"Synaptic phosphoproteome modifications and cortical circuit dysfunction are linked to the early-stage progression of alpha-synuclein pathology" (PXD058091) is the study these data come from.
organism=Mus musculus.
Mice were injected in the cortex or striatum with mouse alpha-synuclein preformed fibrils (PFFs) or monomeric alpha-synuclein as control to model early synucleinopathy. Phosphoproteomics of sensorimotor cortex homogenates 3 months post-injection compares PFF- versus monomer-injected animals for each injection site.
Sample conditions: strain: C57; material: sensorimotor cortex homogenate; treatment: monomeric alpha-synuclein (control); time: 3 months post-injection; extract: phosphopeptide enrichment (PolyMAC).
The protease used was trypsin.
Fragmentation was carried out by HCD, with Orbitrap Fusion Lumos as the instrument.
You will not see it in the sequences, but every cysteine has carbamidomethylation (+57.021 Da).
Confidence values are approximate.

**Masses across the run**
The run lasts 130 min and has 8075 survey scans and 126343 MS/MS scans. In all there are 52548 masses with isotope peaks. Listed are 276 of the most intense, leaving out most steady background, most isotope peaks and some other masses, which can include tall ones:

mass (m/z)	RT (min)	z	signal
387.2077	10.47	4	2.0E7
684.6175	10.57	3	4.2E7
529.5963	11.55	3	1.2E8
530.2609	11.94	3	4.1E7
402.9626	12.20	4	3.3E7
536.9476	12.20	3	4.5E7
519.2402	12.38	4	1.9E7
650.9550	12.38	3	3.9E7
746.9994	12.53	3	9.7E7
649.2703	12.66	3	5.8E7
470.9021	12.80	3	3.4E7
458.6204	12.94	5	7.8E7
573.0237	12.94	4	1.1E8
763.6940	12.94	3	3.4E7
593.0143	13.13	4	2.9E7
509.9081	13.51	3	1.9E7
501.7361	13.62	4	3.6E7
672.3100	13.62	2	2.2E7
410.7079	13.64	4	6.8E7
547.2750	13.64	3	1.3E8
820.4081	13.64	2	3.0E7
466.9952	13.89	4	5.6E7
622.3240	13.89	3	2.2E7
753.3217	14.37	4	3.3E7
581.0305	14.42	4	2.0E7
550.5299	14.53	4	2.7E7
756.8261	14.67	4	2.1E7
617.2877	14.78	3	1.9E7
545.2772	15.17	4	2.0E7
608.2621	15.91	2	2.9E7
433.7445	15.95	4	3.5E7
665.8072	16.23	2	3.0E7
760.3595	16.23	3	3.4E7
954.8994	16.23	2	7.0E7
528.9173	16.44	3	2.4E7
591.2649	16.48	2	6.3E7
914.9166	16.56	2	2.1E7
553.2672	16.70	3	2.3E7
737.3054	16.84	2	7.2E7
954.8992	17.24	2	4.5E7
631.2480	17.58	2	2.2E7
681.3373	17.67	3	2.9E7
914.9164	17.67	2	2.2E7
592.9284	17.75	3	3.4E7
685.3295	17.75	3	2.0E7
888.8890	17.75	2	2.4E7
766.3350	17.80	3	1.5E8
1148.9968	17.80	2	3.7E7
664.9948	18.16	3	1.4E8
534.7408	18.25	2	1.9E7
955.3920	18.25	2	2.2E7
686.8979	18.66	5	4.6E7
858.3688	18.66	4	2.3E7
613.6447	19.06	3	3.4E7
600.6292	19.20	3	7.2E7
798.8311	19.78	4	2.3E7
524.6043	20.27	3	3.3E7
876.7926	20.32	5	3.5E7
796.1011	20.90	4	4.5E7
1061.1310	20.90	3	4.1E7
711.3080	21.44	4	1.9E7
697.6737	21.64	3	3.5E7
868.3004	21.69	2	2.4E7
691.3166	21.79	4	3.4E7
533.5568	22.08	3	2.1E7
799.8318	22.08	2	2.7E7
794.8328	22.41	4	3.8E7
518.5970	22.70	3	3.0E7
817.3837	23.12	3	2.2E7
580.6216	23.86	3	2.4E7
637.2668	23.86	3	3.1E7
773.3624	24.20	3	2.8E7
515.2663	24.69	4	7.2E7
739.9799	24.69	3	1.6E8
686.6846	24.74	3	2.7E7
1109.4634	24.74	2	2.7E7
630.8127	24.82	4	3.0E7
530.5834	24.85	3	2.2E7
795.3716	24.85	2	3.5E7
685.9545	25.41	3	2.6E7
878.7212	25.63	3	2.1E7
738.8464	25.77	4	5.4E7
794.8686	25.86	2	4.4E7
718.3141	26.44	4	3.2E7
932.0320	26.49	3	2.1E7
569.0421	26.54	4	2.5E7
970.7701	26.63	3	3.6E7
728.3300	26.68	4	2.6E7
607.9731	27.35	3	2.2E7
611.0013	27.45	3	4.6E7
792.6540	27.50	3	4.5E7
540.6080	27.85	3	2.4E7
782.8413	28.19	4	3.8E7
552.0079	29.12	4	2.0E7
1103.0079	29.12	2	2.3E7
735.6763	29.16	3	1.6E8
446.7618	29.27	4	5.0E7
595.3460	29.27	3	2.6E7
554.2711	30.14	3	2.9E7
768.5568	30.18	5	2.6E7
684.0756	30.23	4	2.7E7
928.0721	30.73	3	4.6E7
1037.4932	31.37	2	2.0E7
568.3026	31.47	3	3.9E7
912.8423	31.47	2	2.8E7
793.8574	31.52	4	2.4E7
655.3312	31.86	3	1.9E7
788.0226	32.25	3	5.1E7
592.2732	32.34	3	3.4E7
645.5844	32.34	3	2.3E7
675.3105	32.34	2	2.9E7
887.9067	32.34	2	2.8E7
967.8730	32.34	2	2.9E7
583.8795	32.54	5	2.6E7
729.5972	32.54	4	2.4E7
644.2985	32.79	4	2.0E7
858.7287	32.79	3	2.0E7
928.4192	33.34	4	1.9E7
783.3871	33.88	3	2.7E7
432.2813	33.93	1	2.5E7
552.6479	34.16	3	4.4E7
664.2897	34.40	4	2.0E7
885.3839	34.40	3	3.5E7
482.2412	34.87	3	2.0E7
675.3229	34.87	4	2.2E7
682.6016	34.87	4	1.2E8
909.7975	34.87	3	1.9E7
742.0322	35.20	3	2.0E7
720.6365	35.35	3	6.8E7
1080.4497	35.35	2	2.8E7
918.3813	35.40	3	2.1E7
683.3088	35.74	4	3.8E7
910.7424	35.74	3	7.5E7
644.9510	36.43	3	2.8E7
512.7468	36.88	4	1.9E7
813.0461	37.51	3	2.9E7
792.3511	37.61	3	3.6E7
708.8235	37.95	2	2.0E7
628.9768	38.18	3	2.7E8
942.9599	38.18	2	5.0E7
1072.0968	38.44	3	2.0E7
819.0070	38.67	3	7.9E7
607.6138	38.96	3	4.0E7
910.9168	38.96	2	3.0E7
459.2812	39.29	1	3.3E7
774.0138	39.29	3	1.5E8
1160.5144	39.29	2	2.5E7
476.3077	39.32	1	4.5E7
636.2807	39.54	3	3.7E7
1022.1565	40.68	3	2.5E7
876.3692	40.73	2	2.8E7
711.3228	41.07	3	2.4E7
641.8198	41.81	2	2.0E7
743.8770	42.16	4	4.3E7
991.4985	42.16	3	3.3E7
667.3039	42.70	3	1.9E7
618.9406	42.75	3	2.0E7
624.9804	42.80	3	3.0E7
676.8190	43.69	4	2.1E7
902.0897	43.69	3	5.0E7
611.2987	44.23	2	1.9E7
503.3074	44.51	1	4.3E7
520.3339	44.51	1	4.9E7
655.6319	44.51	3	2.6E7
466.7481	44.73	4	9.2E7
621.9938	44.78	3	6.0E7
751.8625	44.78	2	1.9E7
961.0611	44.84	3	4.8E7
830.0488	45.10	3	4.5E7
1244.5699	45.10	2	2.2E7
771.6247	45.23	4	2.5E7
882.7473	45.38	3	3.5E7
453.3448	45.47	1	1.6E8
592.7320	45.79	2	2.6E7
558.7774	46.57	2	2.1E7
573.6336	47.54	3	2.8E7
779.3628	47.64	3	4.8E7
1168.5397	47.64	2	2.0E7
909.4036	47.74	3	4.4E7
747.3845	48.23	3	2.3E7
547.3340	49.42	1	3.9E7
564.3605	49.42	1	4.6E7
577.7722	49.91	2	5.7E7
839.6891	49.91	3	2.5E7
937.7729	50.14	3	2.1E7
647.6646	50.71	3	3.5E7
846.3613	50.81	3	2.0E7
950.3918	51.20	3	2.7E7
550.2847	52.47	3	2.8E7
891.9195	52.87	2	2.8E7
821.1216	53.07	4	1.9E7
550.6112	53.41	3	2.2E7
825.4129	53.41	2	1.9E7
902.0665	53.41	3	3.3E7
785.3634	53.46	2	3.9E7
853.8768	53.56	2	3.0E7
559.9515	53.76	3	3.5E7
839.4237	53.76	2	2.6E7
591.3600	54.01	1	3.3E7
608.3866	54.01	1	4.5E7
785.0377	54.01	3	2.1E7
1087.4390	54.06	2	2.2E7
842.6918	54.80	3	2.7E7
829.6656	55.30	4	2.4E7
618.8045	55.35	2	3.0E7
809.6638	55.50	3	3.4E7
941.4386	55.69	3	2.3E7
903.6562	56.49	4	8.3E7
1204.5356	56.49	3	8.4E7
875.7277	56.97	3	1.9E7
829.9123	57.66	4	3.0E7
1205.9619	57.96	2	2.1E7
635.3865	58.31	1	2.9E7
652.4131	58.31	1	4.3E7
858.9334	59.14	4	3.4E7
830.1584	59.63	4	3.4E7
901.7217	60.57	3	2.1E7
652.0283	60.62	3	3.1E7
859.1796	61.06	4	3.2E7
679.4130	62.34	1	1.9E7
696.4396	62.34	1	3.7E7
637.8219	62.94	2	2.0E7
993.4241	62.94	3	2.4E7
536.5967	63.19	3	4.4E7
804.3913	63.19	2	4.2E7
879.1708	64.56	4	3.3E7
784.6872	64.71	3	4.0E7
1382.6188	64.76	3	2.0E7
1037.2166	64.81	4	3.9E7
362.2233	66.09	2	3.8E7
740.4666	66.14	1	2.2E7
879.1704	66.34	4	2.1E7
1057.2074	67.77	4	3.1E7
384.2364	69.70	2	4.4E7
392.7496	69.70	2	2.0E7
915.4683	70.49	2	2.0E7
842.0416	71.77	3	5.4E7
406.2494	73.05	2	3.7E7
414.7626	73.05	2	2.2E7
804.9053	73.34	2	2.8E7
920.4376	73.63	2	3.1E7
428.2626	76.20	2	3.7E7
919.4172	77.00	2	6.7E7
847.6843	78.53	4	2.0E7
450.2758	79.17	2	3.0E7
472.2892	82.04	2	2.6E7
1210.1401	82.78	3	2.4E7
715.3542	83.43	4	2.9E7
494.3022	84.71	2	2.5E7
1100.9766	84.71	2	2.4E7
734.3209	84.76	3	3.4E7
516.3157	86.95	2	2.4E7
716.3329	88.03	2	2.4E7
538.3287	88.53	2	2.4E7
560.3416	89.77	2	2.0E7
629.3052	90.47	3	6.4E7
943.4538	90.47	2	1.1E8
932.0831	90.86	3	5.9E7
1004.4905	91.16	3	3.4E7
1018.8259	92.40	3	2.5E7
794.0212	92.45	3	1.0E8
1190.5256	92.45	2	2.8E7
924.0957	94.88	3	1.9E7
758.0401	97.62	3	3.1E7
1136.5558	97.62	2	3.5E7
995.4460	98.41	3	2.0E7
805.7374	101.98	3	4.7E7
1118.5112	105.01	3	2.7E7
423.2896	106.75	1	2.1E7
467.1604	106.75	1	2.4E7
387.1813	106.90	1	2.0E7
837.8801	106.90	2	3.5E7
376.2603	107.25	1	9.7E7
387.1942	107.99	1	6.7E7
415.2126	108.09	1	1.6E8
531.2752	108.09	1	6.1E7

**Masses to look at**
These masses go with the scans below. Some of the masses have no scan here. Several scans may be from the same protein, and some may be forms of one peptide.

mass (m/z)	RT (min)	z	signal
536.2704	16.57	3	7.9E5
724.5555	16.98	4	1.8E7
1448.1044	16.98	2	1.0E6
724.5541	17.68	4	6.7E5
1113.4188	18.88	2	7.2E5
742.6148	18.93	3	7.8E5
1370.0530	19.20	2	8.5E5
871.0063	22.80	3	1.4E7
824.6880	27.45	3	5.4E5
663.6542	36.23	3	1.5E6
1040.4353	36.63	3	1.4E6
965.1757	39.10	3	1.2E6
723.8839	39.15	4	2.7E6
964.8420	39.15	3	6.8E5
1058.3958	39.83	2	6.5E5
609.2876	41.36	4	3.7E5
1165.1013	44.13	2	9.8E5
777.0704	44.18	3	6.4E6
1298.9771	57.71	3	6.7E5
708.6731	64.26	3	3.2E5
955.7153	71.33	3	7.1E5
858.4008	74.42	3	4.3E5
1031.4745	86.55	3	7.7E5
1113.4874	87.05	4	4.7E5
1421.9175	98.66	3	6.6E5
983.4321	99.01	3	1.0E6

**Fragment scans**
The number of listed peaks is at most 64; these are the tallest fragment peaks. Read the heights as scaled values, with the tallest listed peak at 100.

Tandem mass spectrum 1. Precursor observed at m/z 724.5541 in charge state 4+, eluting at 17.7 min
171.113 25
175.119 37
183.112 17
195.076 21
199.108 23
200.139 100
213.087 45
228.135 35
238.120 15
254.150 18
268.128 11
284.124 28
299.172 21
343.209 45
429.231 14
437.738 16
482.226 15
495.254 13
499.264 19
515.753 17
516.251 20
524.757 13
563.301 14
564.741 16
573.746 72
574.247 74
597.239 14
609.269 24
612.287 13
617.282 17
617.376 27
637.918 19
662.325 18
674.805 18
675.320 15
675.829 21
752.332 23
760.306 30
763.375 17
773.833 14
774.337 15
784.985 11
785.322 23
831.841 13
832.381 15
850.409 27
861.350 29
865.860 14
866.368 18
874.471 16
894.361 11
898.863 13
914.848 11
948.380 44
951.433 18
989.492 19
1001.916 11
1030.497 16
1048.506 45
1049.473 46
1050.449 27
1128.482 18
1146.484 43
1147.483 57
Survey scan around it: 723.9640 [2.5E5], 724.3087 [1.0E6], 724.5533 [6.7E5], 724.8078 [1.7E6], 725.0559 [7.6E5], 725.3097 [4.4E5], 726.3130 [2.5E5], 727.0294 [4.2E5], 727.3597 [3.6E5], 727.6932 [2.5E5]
Annotation: 175.119 [y1] | 200.139 [a2] | 228.135 [b2] | 254.150 [b5-NH3^2+] | 299.172 [b3] | 429.231 [y7-NH3^2+] | 437.738 [y7^2+] | 495.254 [y8^2+] | 617.282 [y10^2+] | 617.376 [y5] | 674.805 [y11^2+] | 773.833 [y13-H3PO4^2+] | 774.337 [y13-H3PO4^2+ 13C] | 874.471 [y7] | 914.848 [y15-H3PO4^2+] | 989.492 [y8]
Best hit: NLAKPGVTSTS(ph)DS(ph)EDEDDQEGEKKR
Reliability: 0.65
Other possibilities: NLAKPGVTS(ph)TSDS(ph)EDEDDQEGEKKR 0.10; NLAKPGVT(ph)STSDS(ph)EDEDDQEGEKKR 0.05; another sequence or form 0.20
Protein: PC4 and SFRS1-interacting protein (Psip1, Q99JF8), if the peptide is right

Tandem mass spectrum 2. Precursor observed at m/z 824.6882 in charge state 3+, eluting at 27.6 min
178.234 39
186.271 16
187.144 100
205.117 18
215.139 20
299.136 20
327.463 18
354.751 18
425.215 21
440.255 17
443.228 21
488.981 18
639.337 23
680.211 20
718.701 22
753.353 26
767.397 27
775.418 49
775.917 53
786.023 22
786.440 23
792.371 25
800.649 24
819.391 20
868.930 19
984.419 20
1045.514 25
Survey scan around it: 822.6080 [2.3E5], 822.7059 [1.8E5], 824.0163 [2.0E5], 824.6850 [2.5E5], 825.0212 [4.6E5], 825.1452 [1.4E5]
Annotation: no ion series assigned
Best hit: no reliable match

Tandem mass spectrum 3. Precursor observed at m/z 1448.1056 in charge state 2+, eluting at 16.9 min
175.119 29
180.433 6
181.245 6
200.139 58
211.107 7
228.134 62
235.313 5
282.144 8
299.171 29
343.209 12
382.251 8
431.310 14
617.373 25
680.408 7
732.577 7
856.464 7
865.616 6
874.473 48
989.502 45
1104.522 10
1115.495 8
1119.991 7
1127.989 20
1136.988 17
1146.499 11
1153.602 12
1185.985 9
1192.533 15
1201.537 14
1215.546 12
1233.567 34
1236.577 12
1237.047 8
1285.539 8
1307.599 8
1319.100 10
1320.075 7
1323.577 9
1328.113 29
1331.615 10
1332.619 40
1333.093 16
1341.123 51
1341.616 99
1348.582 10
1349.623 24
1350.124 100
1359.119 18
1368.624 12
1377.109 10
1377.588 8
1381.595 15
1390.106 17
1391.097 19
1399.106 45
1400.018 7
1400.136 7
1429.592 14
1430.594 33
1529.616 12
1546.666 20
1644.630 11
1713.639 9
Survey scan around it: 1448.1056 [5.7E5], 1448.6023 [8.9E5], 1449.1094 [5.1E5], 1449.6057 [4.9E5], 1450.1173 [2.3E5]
Annotation: 175.119 [y1] | 200.139 [a2] | 211.107 [b2-NH3] | 228.134 [b2] | 282.144 [b3-NH3] | 299.171 [b3] | 431.310 [y3] | 617.373 [y5] | 680.408 [b7] | 856.464 [y7-H2O] | 874.473 [y7] | 989.502 [y8] | 1104.522 [y9] | 1185.985 [y21-H3PO4^2+] | 1215.546 [y10-H2O] | 1233.567 [y10] | 1285.539 [y23-H3PO4^2+] | 1348.582 [y11] | 1399.106 [parent-H3PO4^2+] | 1546.666 [y13-H3PO4] | 1644.630 [y13]
Best hit: NLAKPGVTSTS(ph)DS(ph)EDEDDQEGEKKR
Reliability: 0.30
Other possibilities: NLAKPGVTS(ph)TSDS(ph)EDEDDQEGEKKR 0.30; NLAKPGVTST(ph)SDS(ph)EDEDDQEGEKKR 0.15; NLAKPGVT(ph)STSDS(ph)EDEDDQEGEKKR 0.15
Protein: PC4 and SFRS1-interacting protein (Psip1, Q99JF8)

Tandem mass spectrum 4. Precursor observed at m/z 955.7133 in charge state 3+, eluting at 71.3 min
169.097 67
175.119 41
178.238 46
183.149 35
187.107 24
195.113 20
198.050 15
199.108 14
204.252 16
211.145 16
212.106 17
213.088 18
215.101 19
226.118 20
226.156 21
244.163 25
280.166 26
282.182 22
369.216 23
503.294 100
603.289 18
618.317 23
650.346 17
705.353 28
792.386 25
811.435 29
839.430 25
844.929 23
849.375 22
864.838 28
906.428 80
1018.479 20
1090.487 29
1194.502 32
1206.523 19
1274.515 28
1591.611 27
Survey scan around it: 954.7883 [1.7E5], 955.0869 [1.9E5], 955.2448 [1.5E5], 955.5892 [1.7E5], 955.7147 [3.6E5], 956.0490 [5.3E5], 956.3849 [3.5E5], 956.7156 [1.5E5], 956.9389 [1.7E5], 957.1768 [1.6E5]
Annotation: 169.097 [b2] | 175.119 [y1] | 183.149 [internal-PL-CO] | 211.145 [internal-PL] | 282.182 [b3] | 369.216 [b4] | 503.294 [y5] | 618.317 [y6] | 705.353 [y7] | 792.386 [y8] | 906.428 [y10] | 1090.487 [y12-H3PO4]
Best hit: APLSFTNPLHS(ph)DDSDS(ph)DGGSSDGAVTR
Reliability: 0.25
Other possibilities: APLSFT(ph)NPLHSDDSDS(ph)DGGSSDGAVTR 0.20; APLSFTNPLHSDDS(ph)DS(ph)DGGSSDGAVTR 0.20; APLSFTNPLHS(ph)DDS(ph)DSDGGSSDGAVTR 0.05; another sequence or form 0.30
Protein: Tyrosine-protein phosphatase non-receptor type 12 (Ptpn12, P35831), if the peptide is right

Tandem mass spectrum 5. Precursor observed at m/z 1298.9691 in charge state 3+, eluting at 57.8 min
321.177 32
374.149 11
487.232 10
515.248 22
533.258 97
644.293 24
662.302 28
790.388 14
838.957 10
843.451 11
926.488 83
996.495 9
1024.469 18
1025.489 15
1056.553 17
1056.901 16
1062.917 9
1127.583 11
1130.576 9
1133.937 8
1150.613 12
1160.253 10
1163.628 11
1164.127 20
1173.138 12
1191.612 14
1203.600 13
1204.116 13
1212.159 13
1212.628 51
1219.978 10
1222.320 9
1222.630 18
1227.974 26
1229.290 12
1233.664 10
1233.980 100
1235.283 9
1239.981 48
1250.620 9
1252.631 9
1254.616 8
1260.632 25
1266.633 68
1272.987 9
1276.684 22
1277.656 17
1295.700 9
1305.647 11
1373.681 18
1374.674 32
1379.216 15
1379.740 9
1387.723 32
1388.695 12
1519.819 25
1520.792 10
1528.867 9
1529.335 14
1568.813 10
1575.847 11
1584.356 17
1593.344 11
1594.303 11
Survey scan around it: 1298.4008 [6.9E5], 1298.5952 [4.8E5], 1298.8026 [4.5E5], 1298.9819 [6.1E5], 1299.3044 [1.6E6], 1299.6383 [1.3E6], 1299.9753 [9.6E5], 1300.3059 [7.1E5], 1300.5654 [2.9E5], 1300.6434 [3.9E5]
Annotation: 321.177 [y3] | 374.149 [b3] | 487.232 [b4] | 515.248 [y5-H2O] | 533.258 [y5] | 644.293 [y6-H2O] | 662.302 [y6] | 790.388 [y7] | 843.451 [b7] | 926.488 [b8-H3PO4] | 1024.469 [b8] | 1130.576 [y11-H2O] | 1203.600 [y22-NH3^2+] | 1212.628 [b21-H3PO4^2+] | 1305.647 [b11] | 1373.681 [y13] | 1374.674 [b12-H3PO4]
Best hit: MNQLLSRT(ph)PALS(ph)PQRPLTTQQPQSGTLKEPDSSK
Reliability: 0.70
Other possibilities: MNQLLSRT(ph)PALSPQRPLTT(ph)QQPQSGTLKEPDSSK 0.05; MNQLLS(ph)RTPALS(ph)PQRPLTTQQPQSGTLKEPDSSK 0.05; another sequence or form 0.20
Protein: Synapsin-2 (Syn2, Q64332)

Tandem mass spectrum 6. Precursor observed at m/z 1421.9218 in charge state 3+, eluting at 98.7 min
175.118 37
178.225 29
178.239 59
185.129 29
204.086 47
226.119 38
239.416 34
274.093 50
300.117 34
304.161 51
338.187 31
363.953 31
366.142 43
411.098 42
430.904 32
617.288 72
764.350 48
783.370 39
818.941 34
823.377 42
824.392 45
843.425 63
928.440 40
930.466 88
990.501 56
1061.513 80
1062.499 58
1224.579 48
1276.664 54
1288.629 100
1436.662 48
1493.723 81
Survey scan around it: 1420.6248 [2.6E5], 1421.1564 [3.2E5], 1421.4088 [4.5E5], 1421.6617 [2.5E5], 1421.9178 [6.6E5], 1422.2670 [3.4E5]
Annotation: no ion series assigned
Best hit: unknown

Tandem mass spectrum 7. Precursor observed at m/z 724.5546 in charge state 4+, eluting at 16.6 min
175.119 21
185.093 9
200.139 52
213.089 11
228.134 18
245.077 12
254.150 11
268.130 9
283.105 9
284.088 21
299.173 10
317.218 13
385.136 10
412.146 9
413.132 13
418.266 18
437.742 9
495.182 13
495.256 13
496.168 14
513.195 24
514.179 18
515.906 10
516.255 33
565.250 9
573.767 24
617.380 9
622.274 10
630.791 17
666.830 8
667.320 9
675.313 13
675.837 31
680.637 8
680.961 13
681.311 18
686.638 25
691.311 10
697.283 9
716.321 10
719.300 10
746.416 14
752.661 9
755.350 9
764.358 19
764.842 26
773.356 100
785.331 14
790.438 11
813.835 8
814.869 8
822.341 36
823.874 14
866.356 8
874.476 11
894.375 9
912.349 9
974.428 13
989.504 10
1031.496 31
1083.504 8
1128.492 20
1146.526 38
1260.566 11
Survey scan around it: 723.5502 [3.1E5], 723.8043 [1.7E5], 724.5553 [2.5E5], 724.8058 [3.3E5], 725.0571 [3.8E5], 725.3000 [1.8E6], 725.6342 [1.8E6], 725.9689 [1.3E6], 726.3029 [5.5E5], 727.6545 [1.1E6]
Annotation: 175.119 [y1] | 200.139 [a2] | 228.134 [b2] | 254.150 [b5-NH3^2+] | 299.173 [b3] | 437.742 [y7^2+] | 495.256 [y8^2+] | 516.255 [b10-H3PO4^2+] | 617.380 [y5] | 746.416 [y6] | 866.356 [y22^3+] | 874.476 [y7] | 989.504 [y8] | 1031.496 [b10-H3PO4]
Best hit: NLAKPGVT(ph)S(ph)TSDSEDEDDQEGEKKR
Reliability: 0.20
Other possibilities: NLAKPGVTS(ph)T(ph)SDSEDEDDQEGEKKR 0.10; NLAKPGVTS(ph)TSDS(ph)EDEDDQEGEKKR 0.10; NLAKPGVTS(ph)TS(ph)DSEDEDDQEGEKKR 0.10; another sequence or form 0.50
Protein: PC4 and SFRS1-interacting protein (Psip1, Q99JF8), if the peptide is right

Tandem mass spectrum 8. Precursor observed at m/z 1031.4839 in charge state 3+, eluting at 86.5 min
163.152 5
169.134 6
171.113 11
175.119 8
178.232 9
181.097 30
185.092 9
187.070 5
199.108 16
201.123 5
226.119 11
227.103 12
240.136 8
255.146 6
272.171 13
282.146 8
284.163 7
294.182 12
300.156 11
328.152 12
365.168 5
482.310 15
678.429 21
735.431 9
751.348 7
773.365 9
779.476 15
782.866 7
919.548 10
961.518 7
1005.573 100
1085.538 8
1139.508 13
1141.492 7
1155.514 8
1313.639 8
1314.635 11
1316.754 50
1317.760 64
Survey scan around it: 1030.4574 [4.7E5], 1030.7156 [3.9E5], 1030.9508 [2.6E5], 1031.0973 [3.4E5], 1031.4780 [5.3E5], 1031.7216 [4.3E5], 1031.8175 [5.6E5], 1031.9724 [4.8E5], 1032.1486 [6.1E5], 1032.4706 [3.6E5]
Annotation: 171.113 [internal-PT-CO] | 175.119 [y1] | 181.097 [internal-PT-H2O] | 187.070 [b2] | 199.108 [internal-PT] | 227.103 [internal-PE] | 255.146 [y2-NH3] | 272.171 [y2] | 282.146 [b3-H2O] | 294.182 [internal-PVP] | 300.156 [b3] | 328.152 [internal-PET] | 482.310 [y4] | 678.429 [y6] | 779.476 [y7] | 1005.573 [y9] | 1316.754 [y12] | 1317.760 [y12 13C]
Best hit: DAIQKQAS(ph)EDSNDLT(ph)PTLPETPVPLPR
Reliability: 0.40
Other possibilities: DAIQKQASEDS(ph)NDLT(ph)PTLPETPVPLPR 0.30; DAIQKQAS(ph)EDS(ph)NDLTPTLPETPVPLPR 0.20
Protein: Arf-GAP with SH3 domain, ANK repeat and PH domain-containing protein 1 (Asap1, Q9QWY8)

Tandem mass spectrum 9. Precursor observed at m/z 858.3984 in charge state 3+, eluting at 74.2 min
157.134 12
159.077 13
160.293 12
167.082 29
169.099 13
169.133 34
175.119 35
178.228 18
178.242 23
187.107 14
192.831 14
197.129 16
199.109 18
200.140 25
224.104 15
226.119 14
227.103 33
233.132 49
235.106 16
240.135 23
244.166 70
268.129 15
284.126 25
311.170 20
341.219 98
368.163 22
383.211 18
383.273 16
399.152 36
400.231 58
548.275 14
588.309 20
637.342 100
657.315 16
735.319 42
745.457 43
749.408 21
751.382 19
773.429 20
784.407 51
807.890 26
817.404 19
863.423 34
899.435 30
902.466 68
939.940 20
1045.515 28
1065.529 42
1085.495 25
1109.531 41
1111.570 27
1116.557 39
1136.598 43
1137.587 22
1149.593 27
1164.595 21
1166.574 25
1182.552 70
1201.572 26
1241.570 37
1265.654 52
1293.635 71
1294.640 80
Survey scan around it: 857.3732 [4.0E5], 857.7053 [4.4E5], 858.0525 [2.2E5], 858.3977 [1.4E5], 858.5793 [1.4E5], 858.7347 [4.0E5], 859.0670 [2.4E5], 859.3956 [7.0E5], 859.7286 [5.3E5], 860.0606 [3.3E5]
Annotation: 175.119 [y1] | 284.126 [internal-EPG] | 368.163 [y6^2+] | 383.211 [y3-NH3] | 383.273 [b3] | 399.152 [internal-PGED] | 400.231 [y3] | 637.342 [y6-H3PO4] | 735.319 [y6] | 773.429 [b6] | 784.407 [y7-H3PO4] | 899.435 [y8-H3PO4] | 902.466 [b7] | 1065.529 [b8] | 1085.495 [y10-H3PO4] | 1136.598 [a9] | 1164.595 [b9] | 1182.552 [y11-H3PO4] | 1265.654 [a10] | 1293.635 [b10] | 1294.640 [b10 13C]
Best hit: LIRDFQEYVEPGEDFPAS(ph)PQR
Reliability: 0.99
Other possibilities: none
Protein: Cytoplasmic dynein 1 light intermediate chain 1 (Dync1li1, Q8R1Q8)

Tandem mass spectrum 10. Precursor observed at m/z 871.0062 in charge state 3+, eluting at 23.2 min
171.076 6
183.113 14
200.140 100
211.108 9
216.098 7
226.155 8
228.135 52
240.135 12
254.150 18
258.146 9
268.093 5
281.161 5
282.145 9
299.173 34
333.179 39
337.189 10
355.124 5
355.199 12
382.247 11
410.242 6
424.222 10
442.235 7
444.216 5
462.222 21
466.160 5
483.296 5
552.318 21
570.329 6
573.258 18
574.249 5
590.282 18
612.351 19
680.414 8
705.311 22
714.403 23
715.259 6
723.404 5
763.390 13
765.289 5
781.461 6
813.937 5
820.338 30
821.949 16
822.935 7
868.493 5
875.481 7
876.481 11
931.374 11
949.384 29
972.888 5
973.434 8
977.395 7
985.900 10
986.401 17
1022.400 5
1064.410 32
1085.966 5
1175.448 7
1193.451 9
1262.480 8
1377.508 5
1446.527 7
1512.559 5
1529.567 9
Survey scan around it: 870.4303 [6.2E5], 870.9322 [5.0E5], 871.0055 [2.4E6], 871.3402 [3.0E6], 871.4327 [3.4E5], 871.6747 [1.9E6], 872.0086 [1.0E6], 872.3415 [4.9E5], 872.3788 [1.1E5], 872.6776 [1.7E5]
Annotation: 200.140 [a2] | 211.108 [b2-NH3] | 226.155 [internal-KP] | 228.135 [b2] | 254.150 [b5-NH3^2+] | 258.146 [y2-H2O] | 281.161 [b3-H2O] | 282.145 [b3-NH3] | 299.173 [b3] | 333.179 [y3] | 355.199 [internal-PGVT] | 382.247 [internal-KPGV] | 410.242 [b4-NH3] | 442.235 [internal-PGVTS] | 444.216 [y4-H2O] | 462.222 [y4] | 573.258 [y5-NH3] | 590.282 [y5] | 680.414 [b7] | 705.311 [y6] | 781.461 [b8] | 820.338 [y7] | 868.493 [b9] | 931.374 [y8-H2O] | 949.384 [y8] | 1064.410 [y9] | 1175.448 [y10-H2O] | 1193.451 [y10] | 1262.480 [y11-H3PO4] | 1377.508 [y12-H3PO4]
Best hit: NLAKPGVTSTS(ph)DS(ph)EDEDDQEGEK
Reliability: 0.50
Other possibilities: NLAKPGVTST(ph)SDS(ph)EDEDDQEGEK 0.30; NLAKPGVTST(ph)S(ph)DSEDEDDQEGEK 0.10; NLAKPGVTS(ph)TSDS(ph)EDEDDQEGEK 0.05
Protein: PC4 and SFRS1-interacting protein (Psip1, Q99JF8)

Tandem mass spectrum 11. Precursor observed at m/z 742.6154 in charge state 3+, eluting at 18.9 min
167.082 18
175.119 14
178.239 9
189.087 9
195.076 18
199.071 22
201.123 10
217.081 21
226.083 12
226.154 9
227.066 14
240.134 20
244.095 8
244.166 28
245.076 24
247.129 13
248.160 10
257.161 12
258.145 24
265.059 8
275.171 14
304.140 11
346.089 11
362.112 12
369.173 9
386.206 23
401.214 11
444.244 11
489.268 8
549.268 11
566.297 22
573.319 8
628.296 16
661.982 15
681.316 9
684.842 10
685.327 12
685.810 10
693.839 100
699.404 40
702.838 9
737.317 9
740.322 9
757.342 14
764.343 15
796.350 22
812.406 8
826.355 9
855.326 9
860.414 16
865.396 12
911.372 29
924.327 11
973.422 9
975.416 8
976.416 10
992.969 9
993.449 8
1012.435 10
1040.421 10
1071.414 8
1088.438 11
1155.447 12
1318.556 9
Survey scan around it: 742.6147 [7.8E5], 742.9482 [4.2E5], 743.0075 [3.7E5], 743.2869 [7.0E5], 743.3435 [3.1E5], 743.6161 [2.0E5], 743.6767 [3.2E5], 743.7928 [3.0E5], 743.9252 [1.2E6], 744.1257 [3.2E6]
Annotation: 257.161 [y2-H2O] | 258.145 [y2-NH3] | 275.171 [y2] | 346.089 [internal-DDD] | 386.206 [y3-NH3] | 444.244 [b4] | 549.268 [y4-NH3] | 566.297 [y4] | 628.296 [b6-H3PO4] | 681.316 [y5] | 757.342 [b7-H3PO4] | 796.350 [y6] | 855.326 [b7] | 911.372 [y7] | 924.327 [b8-H2O] | 973.422 [b9-H3PO4] | 1040.421 [y8] | 1088.438 [b10-H3PO4] | 1155.447 [y9]
Best hit: KSLDS(ph)DESEDEDDDYQQK
Reliability: 0.90
Other possibilities: KS(ph)LDSDESEDEDDDYQQK 0.05
Protein: 28 kDa heat- and acid-stable phosphoprotein (Pdap1, Q3UHX2)

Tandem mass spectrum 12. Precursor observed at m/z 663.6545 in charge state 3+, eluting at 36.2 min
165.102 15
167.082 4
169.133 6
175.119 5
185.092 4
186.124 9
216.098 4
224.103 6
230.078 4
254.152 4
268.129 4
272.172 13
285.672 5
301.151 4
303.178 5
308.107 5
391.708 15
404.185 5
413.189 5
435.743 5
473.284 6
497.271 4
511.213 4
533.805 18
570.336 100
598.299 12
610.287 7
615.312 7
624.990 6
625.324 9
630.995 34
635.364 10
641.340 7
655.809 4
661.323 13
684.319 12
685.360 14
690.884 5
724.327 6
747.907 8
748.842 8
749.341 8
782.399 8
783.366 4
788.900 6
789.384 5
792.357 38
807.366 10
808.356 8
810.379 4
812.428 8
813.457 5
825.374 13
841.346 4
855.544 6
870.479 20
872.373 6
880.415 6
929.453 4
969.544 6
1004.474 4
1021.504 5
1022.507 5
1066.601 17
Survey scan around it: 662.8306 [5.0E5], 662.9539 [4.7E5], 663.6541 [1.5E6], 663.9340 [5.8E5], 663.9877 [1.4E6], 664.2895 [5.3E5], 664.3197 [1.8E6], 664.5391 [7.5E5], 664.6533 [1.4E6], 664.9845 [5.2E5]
Annotation: 167.082 [b2-H3PO4] | 175.119 [y1] | 186.124 [internal-GK] | 216.098 [internal-NT] | 254.152 [internal-PVG] | 268.129 [b3-H3PO4] | 285.672 [y6^2+] | 301.151 [internal-GKD] | 303.178 [y3] | 435.743 [y9^2+] | 473.284 [y5] | 497.271 [internal-PVGKD] | 511.213 [b5-H3PO4] | 533.805 [y11^2+] | 570.336 [y6] | 610.287 [b6-H3PO4] | 630.995 [parent-H3PO4^3+] | 661.323 [b13-H3PO4^2+] | 685.360 [y7] | 690.884 [y14^2+] | 724.327 [b7-H3PO4] | 747.907 [y15^2+] | 812.428 [y16^2+] | 813.457 [y8] | 825.374 [b8-H3PO4] | 870.479 [y9] | 969.544 [y10] | 1021.504 [b10-H3PO4] | 1022.507 [b10-H3PO4 13C] | 1066.601 [y11]
Best hit: S(ph)PTENVNTPVGKDPGLAGR
Reliability: 0.80
Other possibilities: SPT(ph)ENVNTPVGKDPGLAGR 0.15
Protein: MAP kinase-activating death domain protein (Madd, Q80U28)

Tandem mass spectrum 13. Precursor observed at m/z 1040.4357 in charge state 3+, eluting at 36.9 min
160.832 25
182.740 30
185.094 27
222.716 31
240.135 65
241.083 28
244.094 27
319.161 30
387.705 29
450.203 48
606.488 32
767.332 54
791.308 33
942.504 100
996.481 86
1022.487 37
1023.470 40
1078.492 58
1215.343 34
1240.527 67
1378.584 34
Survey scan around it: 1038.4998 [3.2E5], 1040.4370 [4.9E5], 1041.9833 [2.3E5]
Annotation: 244.094 [b3-H2O] | 319.161 [y3] | 450.203 [y4] | 767.332 [y7] | 1078.492 [y21^2+]
Best hit: SSSSTTASSS(ph)PSTVVHSAHSEAADSTEMGDK selected as M+1
Reliability: 0.20
Other possibilities: SSSSTTAS(ph)SSPSTVVHSAHSEAADSTEMGDK selected as M+1 0.05; SSS(ph)STTASSSPSTVVHSAHSEAADSTEMGDK selected as M+1 0.05; S(ph)SSSTTASSSPSTVVHSAHSEAADSTEMGDK selected as M+1 0.05; another sequence or form 0.65
Protein: MAP kinase-activating death domain protein (Madd, Q80U28), if the peptide is right

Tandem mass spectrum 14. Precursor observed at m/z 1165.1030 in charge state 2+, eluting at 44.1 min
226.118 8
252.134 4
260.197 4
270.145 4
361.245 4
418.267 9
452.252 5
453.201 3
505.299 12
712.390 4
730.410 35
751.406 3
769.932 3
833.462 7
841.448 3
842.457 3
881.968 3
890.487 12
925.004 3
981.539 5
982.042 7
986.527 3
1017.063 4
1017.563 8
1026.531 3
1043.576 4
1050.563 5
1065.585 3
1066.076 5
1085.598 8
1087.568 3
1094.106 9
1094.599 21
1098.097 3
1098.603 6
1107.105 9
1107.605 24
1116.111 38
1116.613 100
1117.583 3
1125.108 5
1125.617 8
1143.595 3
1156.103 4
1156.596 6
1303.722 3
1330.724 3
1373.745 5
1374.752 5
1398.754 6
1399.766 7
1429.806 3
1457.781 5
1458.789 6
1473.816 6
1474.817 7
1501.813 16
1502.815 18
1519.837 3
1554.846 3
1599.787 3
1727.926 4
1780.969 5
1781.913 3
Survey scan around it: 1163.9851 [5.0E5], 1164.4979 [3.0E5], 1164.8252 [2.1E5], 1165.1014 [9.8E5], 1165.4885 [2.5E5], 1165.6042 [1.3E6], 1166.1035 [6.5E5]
Annotation: 252.134 [b3-H2O] | 260.197 [y2] | 270.145 [b3] | 361.245 [y3] | 418.267 [y4] | 452.252 [b5-H3PO4] | 505.299 [y5] | 712.390 [y7-H2O] | 730.410 [y7] | 751.406 [b14-H3PO4^2+] | 833.462 [b8-H3PO4] | 841.448 [y8-NH3] | 881.968 [y16-NH3^2+] | 890.487 [y16^2+] | 925.004 [y17-H3PO4^2+] | 981.539 [y18-H3PO4^2+] | 982.042 [y18-H3PO4^2+ 13C] | 986.527 [y9] | 1017.063 [y19-H3PO4^2+] | 1017.563 [y19-H3PO4^2+ 13C] | 1065.585 [y20-H3PO4^2+] | 1087.568 [y10] | 1116.111 [parent-H3PO4^2+] | 1156.103 [parent-H2O^2+] | 1156.596 [parent-NH3^2+] | 1373.745 [b13-H3PO4] | 1374.752 [b13-H3PO4 13C] | 1398.754 [y13] | 1399.766 [y13 13C] | 1501.813 [b14-H3PO4] | 1502.815 [b14-H3PO4 13C] | 1554.846 [y14] | 1599.787 [b14]
Best hit: TPALS(ph)PQRPLTTQQPQSGTLK
Reliability: 0.99
Other possibilities: none
Protein: Synapsin-2 (Syn2, Q64332)

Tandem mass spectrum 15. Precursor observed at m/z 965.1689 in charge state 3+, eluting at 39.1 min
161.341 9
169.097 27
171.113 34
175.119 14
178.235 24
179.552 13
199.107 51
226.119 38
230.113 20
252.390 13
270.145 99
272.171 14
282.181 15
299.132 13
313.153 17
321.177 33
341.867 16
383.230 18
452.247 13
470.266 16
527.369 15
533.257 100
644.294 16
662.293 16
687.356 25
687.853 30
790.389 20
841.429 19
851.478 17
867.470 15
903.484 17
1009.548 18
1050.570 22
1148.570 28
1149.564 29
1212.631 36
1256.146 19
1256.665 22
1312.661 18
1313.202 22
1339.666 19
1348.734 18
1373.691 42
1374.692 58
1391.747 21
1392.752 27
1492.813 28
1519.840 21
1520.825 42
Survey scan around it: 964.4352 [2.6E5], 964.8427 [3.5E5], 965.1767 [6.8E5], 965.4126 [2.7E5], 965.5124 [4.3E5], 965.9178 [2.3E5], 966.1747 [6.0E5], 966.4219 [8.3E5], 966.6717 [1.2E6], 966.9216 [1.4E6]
Annotation: 169.097 [internal-PA] | 171.113 [a2] | 199.107 [b2] | 226.119 [internal-PQ] | 270.145 [b3] | 282.181 [internal-PAL] | 313.153 [internal-SPQ] | 321.177 [y3] | 383.230 [b4] | 452.247 [y8^2+] | 470.266 [b5] | 533.257 [y5] | 644.294 [y6-H2O] | 662.293 [y6] | 687.356 [y13^2+] | 687.853 [y13^2+ 13C] | 790.389 [y7] | 851.478 [b8] | 903.484 [y8] | 1148.570 [y11] | 1149.564 [y11 13C] | 1212.631 [y22^2+] | 1256.146 [y23^2+] | 1312.661 [y24^2+] | 1339.666 [y25-NH3^2+] | 1373.691 [y13] | 1374.692 [y13 13C] | 1392.752 [b13] | 1492.813 [a14] | 1520.825 [b14]
Best hit: TPALSPQRPLTTQ(deam)QPQSGTLKEPDSSK
Reliability: 0.65
Other possibilities: TPALSPQRPLTTQQ(deam)PQSGTLKEPDSSK 0.20; another sequence or form 0.15
Protein: Synapsin-2 (Syn2, Q64332)

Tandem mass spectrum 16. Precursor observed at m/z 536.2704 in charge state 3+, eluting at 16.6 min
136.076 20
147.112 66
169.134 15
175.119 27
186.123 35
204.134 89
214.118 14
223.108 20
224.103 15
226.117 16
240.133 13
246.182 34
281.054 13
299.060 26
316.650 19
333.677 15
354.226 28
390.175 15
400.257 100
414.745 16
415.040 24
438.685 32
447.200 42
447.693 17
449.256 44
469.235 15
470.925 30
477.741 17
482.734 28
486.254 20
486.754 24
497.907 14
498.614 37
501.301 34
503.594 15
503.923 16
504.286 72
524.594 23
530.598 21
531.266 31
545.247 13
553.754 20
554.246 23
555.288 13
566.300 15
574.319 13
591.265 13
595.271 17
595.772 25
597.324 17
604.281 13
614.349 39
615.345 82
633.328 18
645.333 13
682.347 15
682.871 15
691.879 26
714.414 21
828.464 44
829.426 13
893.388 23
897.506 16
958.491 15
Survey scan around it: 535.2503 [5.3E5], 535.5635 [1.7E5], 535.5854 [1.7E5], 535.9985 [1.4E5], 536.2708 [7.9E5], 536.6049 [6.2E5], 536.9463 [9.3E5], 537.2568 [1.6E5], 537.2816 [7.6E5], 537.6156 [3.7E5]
Annotation: 147.112 [y1] | 186.123 [y2-H2O] | 204.134 [y2] | 214.118 [internal-NV] | 316.650 [b5-H2O^2+] | 354.226 [b3-H3PO4] | 390.175 [b6^2+] | 400.257 [y4] | 438.685 [b7-NH3^2+] | 447.200 [b7^2+] | 501.301 [y5] | 530.598 [parent-NH3^3+] | 545.247 [b9-NH3^2+] | 553.754 [b9^2+] | 555.288 [b10-H3PO4^2+] | 595.271 [b10-H2O^2+] | 595.772 [b10-NH3^2+] | 604.281 [b10^2+] | 615.345 [y6] | 714.414 [y7] | 828.464 [y8] | 893.388 [b7]
Best hit: KRS(ph)PTENVNTPVGK
Reliability: 0.98
Other possibilities: none
Protein: MAP kinase-activating death domain protein (Madd, Q80U28)

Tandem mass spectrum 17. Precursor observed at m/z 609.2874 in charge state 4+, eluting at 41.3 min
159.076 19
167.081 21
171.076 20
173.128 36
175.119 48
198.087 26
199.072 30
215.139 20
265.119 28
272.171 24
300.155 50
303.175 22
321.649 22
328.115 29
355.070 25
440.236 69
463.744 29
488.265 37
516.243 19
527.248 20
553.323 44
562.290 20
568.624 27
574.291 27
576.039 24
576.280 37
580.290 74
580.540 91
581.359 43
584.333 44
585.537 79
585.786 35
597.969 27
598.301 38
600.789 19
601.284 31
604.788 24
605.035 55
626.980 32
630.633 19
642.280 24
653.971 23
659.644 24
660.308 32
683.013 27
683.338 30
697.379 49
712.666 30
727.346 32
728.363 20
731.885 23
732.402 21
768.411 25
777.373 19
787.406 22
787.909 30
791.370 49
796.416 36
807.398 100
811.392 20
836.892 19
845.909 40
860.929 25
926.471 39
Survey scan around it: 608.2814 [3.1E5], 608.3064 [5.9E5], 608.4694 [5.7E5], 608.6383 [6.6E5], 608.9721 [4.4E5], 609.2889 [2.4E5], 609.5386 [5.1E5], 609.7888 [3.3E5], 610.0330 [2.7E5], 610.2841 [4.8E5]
Annotation: 175.119 [y1] | 198.087 [b2-H2O] | 199.072 [b2-NH3] | 303.175 [y2] | 328.115 [b3-NH3] | 440.236 [y3] | 463.744 [y8^2+] | 527.248 [b5-H2O] | 553.323 [y4] | 584.333 [y10^2+] | 604.788 [parent-H2O^4+] | 605.035 [parent-NH3^4+] | 630.633 [y16^3+] | 659.644 [y17^3+] | 697.379 [y12^2+] | 731.885 [y13-H3PO4^2+] | 768.411 [y6] | 796.416 [y14-H3PO4^2+] | 836.892 [y14-NH3^2+] | 860.929 [y15-H3PO4^2+] | 926.471 [y8]
Best hit: QSELSAEES(ph)PEKLGTSQLHQR
Reliability: 0.99
Other possibilities: none
Protein: Coiled-coil domain-containing protein 93 (Ccdc93, Q7TQK5)

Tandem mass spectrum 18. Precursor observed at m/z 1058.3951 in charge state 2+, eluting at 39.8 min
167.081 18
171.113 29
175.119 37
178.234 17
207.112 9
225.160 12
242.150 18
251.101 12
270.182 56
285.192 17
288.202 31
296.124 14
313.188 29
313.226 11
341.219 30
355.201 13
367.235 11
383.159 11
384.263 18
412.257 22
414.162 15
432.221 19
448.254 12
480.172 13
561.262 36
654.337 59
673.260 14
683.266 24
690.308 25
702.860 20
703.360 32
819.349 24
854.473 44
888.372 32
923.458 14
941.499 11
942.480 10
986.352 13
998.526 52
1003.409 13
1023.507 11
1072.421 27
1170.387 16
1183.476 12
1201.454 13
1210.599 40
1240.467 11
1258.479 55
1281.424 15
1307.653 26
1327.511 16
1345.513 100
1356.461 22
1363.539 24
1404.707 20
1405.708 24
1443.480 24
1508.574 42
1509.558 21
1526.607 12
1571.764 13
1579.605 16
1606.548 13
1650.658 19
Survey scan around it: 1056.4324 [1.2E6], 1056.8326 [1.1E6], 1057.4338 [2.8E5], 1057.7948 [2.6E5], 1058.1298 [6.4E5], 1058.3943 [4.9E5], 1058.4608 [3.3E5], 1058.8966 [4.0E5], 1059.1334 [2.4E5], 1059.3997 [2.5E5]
Annotation: 171.113 [b2] | 175.119 [y1] | 242.150 [internal-VAA] | 270.182 [b3] | 313.226 [a4] | 341.219 [b4] | 384.263 [a5] | 412.257 [b5] | 432.221 [y3] | 561.262 [y4] | 690.308 [y5] | 819.349 [y6] | 888.372 [y7-H3PO4] | 986.352 [y7] | 1003.409 [y8-H3PO4] | 1170.387 [y9-H3PO4] | 1356.461 [y11-H3PO4] | 1443.480 [y12-H3PO4] | 1606.548 [y13-H3PO4]
Best hit: GLVAAYSGES(ph)DS(ph)EEEQER
Reliability: 0.95
Other possibilities: none
Protein: RNA-binding protein 10 (Rbm10, Q99KG3)

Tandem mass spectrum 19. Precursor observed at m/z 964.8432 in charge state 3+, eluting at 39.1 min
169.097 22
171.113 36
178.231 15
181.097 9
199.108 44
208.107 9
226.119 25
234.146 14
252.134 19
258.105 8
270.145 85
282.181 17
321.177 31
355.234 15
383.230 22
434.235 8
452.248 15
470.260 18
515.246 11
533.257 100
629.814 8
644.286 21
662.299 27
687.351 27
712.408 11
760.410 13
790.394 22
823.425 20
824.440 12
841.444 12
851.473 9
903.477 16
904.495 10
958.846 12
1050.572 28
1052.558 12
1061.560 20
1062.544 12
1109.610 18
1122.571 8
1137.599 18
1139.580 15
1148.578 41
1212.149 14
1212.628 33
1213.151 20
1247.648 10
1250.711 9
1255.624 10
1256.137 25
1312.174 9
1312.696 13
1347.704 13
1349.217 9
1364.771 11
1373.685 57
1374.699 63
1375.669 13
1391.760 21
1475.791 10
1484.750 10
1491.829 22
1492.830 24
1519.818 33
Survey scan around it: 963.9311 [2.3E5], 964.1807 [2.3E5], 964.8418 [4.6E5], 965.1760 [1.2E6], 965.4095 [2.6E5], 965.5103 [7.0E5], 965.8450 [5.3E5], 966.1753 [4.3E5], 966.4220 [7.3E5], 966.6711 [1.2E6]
Annotation: 169.097 [internal-PA] | 171.113 [a2] | 181.097 [b2-H2O] | 199.108 [b2] | 226.119 [internal-PQ] | 234.146 [y2] | 252.134 [b3-H2O] | 270.145 [b3] | 282.181 [internal-PAL] | 321.177 [y3] | 355.234 [a4] | 383.230 [b4] | 452.248 [y8^2+] | 470.260 [b5] | 515.246 [y5-H2O] | 533.257 [y5] | 629.814 [y12-H2O^2+] | 644.286 [y6-H2O] | 662.299 [y6] | 687.351 [y13^2+] | 760.410 [b14^2+] | 790.394 [y7] | 851.473 [b8] | 903.477 [y8] | 958.846 [parent-H2O^3+] | 1061.560 [y10] | 1148.578 [y11] | 1212.149 [y22^2+] | 1255.624 [y23^2+] | 1312.174 [y24^2+] | 1347.704 [y25^2+] | 1373.685 [y13] | 1374.699 [y13 13C] | 1391.760 [b13] | 1491.829 [a14] | 1492.830 [a14 13C] | 1519.818 [b14]
Best hit: TPALSPQRPLTTQQPQSGTLKEPDSSK
Reliability: 0.99
Other possibilities: none
Protein: Synapsin-2 (Syn2, Q64332)

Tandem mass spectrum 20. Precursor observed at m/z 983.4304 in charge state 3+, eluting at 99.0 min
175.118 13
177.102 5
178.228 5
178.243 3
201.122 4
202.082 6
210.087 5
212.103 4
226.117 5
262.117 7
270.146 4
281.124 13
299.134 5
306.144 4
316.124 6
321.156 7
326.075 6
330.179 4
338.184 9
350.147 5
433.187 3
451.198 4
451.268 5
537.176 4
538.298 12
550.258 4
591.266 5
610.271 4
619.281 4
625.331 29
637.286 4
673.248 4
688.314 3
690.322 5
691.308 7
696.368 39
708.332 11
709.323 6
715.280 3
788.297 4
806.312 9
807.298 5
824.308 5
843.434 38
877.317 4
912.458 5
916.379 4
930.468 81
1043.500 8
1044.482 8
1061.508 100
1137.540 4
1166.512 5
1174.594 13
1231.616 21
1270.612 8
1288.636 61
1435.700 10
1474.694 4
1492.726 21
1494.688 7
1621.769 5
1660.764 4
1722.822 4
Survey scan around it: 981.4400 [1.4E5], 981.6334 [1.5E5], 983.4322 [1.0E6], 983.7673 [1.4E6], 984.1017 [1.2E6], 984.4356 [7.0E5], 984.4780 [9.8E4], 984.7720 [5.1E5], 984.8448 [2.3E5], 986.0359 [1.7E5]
Annotation: 175.118 [y1] | 201.122 [internal-TV] | 202.082 [internal-NS] | 212.103 [internal-PN] | 262.117 [internal-GFG] | 281.124 [internal-PNS-H2O] | 299.134 [internal-PNS] | 306.144 [internal-SFA] | 316.124 [internal-SNN] | 321.156 [y2-NH3] | 326.075 [b3] | 338.184 [y2] | 451.268 [y3] | 537.176 [b5] | 538.298 [y4] | 625.331 [y5] | 696.368 [y6] | 806.312 [b8-H2O] | 807.298 [b8-NH3] | 843.434 [y7] | 912.458 [y8-H2O] | 930.468 [y8] | 1043.500 [y9-H2O] | 1044.482 [y9-NH3] | 1061.508 [y9] | 1174.594 [y10] | 1231.616 [y11] | 1288.636 [y12] | 1435.700 [y13] | 1492.726 [y14] | 1621.769 [y15] | 1722.822 [y16]
Best hit: ASS(ph)PNSTVSNNSTEGFGGIMSFASSLYR
Reliability: 0.75
Other possibilities: AS(ph)SPNSTVSNNSTEGFGGIMSFASSLYR 0.20
Protein: MAP kinase-activating death domain protein (Madd, Q80U28)

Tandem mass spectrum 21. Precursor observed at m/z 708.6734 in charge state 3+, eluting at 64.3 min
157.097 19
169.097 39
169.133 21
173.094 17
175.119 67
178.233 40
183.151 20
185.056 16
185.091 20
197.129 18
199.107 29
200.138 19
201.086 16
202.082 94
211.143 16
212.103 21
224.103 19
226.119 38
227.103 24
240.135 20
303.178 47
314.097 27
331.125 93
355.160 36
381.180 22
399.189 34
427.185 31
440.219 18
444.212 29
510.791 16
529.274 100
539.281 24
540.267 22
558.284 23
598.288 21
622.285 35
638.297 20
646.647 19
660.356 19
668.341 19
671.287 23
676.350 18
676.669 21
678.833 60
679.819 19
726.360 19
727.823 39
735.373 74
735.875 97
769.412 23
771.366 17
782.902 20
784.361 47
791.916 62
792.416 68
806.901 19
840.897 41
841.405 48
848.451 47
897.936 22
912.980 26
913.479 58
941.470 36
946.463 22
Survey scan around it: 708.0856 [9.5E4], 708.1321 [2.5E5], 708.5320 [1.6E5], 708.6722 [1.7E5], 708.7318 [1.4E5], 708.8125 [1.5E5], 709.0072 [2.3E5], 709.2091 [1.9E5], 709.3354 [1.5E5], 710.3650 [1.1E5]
Annotation: 175.119 [y1] | 185.056 [b2-NH3] | 199.107 [internal-PE-CO] | 202.082 [b2] | 227.103 [internal-PE] | 303.178 [y2] | 314.097 [b3-NH3] | 331.125 [b3] | 355.160 [internal-PEQ] | 427.185 [b4-NH3] | 444.212 [b4] | 529.274 [y4] | 539.281 [b5-H2O] | 540.267 [b5-NH3] | 598.288 [y5-H3PO4] | 622.285 [y11-H3PO4^2+] | 671.287 [y11^2+] | 678.833 [y12-H3PO4^2+] | 727.823 [y12^2+] | 735.373 [y13-H3PO4^2+] | 735.875 [y13-H3PO4^2+ 13C] | 784.361 [y13^2+] | 791.916 [y14-H3PO4^2+] | 792.416 [y14-H3PO4^2+ 13C] | 840.897 [y14^2+] | 841.405 [y14^2+ 13C] | 848.451 [y15-H3PO4^2+] | 912.980 [y16-H3PO4^2+]
Best hit: SNELLLLTSREGDS(ph)PEQR
Reliability: 0.98
Other possibilities: none
Protein: Mitochondrial protein C2orf69 homolog (Q9D9H8)

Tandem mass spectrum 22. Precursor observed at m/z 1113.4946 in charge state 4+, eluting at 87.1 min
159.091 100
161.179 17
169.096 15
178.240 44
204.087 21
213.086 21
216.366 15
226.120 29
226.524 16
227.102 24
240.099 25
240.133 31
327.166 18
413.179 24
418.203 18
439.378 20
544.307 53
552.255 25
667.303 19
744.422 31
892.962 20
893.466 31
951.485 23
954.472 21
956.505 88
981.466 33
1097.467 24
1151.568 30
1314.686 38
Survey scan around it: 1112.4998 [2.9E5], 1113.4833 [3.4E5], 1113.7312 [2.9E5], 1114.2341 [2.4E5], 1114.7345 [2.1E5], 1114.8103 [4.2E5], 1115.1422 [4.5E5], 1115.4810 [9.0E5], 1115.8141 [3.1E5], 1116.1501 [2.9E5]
Annotation: no ion series assigned
Best hit: unidentified

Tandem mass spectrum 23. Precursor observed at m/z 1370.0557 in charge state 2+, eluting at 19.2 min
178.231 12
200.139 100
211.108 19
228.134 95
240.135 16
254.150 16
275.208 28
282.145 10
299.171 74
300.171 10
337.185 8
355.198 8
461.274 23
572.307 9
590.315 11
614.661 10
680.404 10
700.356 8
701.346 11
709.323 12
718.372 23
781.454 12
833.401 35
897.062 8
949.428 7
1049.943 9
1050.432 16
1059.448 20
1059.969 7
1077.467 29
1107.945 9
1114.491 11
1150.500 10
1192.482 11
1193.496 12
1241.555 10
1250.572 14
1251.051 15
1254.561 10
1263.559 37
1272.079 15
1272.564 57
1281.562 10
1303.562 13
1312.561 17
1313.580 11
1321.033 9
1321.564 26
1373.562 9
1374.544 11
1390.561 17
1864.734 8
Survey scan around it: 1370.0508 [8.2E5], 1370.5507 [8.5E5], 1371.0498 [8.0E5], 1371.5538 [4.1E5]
Annotation: 200.139 [a2] | 211.108 [b2-NH3] | 228.134 [b2] | 254.150 [internal-PGV] | 275.208 [y2] | 282.145 [b3-NH3] | 299.171 [b3] | 355.198 [internal-PGVT] | 461.274 [y4] | 572.307 [y5-H2O] | 590.315 [y5] | 680.404 [b7] | 700.356 [y6-H2O] | 701.346 [y6-NH3] | 718.372 [y6] | 781.454 [b8] | 833.401 [y7] | 1059.448 [y9-H2O] | 1077.467 [y9] | 1192.482 [y10] | 1390.561 [y12-H3PO4]
Best hit: NLAKPGVTS(ph)TSDS(ph)EDEDDQEGEKK
Reliability: 0.40
Other possibilities: NLAKPGVTSTS(ph)DS(ph)EDEDDQEGEKK 0.25; NLAKPGVTST(ph)SDS(ph)EDEDDQEGEKK 0.20; NLAKPGVTS(ph)TS(ph)DSEDEDDQEGEKK 0.05
Protein: PC4 and SFRS1-interacting protein (Psip1, Q99JF8)

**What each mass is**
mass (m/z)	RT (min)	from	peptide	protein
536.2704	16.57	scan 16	KRS(ph)PTENVNTPVGK	Madd
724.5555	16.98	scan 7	NLAKPGVT(ph)S(ph)TSDSEDEDDQEGEKKR (only a guess)	Psip1, if the peptide is right
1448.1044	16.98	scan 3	NLAKPGVTSTS(ph)DS(ph)EDEDDQEGEKKR (site uncertain)	Psip1
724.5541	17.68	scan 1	NLAKPGVTSTS(ph)DS(ph)EDEDDQEGEKKR (uncertain)	Psip1, if the peptide is right
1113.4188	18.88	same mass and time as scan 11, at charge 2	KSLDS(ph)DESEDEDDDYQQK (site uncertain)	Pdap1
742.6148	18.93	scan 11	KSLDS(ph)DESEDEDDDYQQK (site uncertain)	Pdap1
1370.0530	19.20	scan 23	NLAKPGVTS(ph)TSDS(ph)EDEDDQEGEKK (site uncertain)	Psip1
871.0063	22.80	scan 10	NLAKPGVTSTS(ph)DS(ph)EDEDDQEGEK (site uncertain)	Psip1
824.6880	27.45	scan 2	unknown	-
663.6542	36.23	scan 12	S(ph)PTENVNTPVGKDPGLAGR (site uncertain)	Madd
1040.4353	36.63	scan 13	SSSSTTASSS(ph)PSTVVHSAHSEAADSTEMGDK selected as M+1 (only a guess)	Madd, if the peptide is right
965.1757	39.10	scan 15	TPALSPQRPLTTQ(deam)QPQSGTLKEPDSSK (site uncertain)	Syn2
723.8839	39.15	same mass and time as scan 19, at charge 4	TPALSPQRPLTTQQPQSGTLKEPDSSK	Syn2
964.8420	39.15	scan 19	TPALSPQRPLTTQQPQSGTLKEPDSSK	Syn2
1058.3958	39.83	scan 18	GLVAAYSGES(ph)DS(ph)EEEQER	Rbm10
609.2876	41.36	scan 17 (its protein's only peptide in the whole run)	QSELSAEES(ph)PEKLGTSQLHQR	Ccdc93 (rests on one peptide)
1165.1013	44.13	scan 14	TPALS(ph)PQRPLTTQQPQSGTLK	Syn2
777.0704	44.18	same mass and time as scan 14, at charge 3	TPALS(ph)PQRPLTTQQPQSGTLK	Syn2
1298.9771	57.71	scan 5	MNQLLSRT(ph)PALS(ph)PQRPLTTQQPQSGTLKEPDSSK (site uncertain)	Syn2
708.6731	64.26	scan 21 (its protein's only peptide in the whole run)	SNELLLLTSREGDS(ph)PEQR	Mitochondrial protein C2orf69 homolog (Q9D9H8) (rests on one peptide)
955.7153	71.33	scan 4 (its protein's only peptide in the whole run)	APLSFTNPLHS(ph)DDSDS(ph)DGGSSDGAVTR (only a guess)	Ptpn12, if the peptide is right (rests on one peptide)
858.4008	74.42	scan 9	LIRDFQEYVEPGEDFPAS(ph)PQR	Dync1li1
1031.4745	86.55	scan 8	DAIQKQAS(ph)EDSNDLT(ph)PTLPETPVPLPR (site uncertain)	Asap1
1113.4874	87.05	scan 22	unknown	-
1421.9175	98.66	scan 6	unknown	-
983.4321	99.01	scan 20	ASS(ph)PNSTVSNNSTEGFGGIMSFASSLYR (site uncertain)	Madd

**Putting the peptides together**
- Scans 3, 10 and 23: 3 peptides of PC4 and SFRS1-interacting protein (Psip1, Q99JF8). These scans cover residues 262-286 of its 528 residues. Scans 1 and 7 may belong here too.
- Scans 5, 14, 15 and 19: 3 peptides of Synapsin-2 (Syn2, Q64332). These scans cover residues 415-448 of its 586 residues.
- Scans 12, 16 and 20: 3 peptides of MAP kinase-activating death domain protein (Madd, Q80U28). These scans cover residues 827-854 and 1056-1076 of its 1577 residues. Scan 13 may belong here too.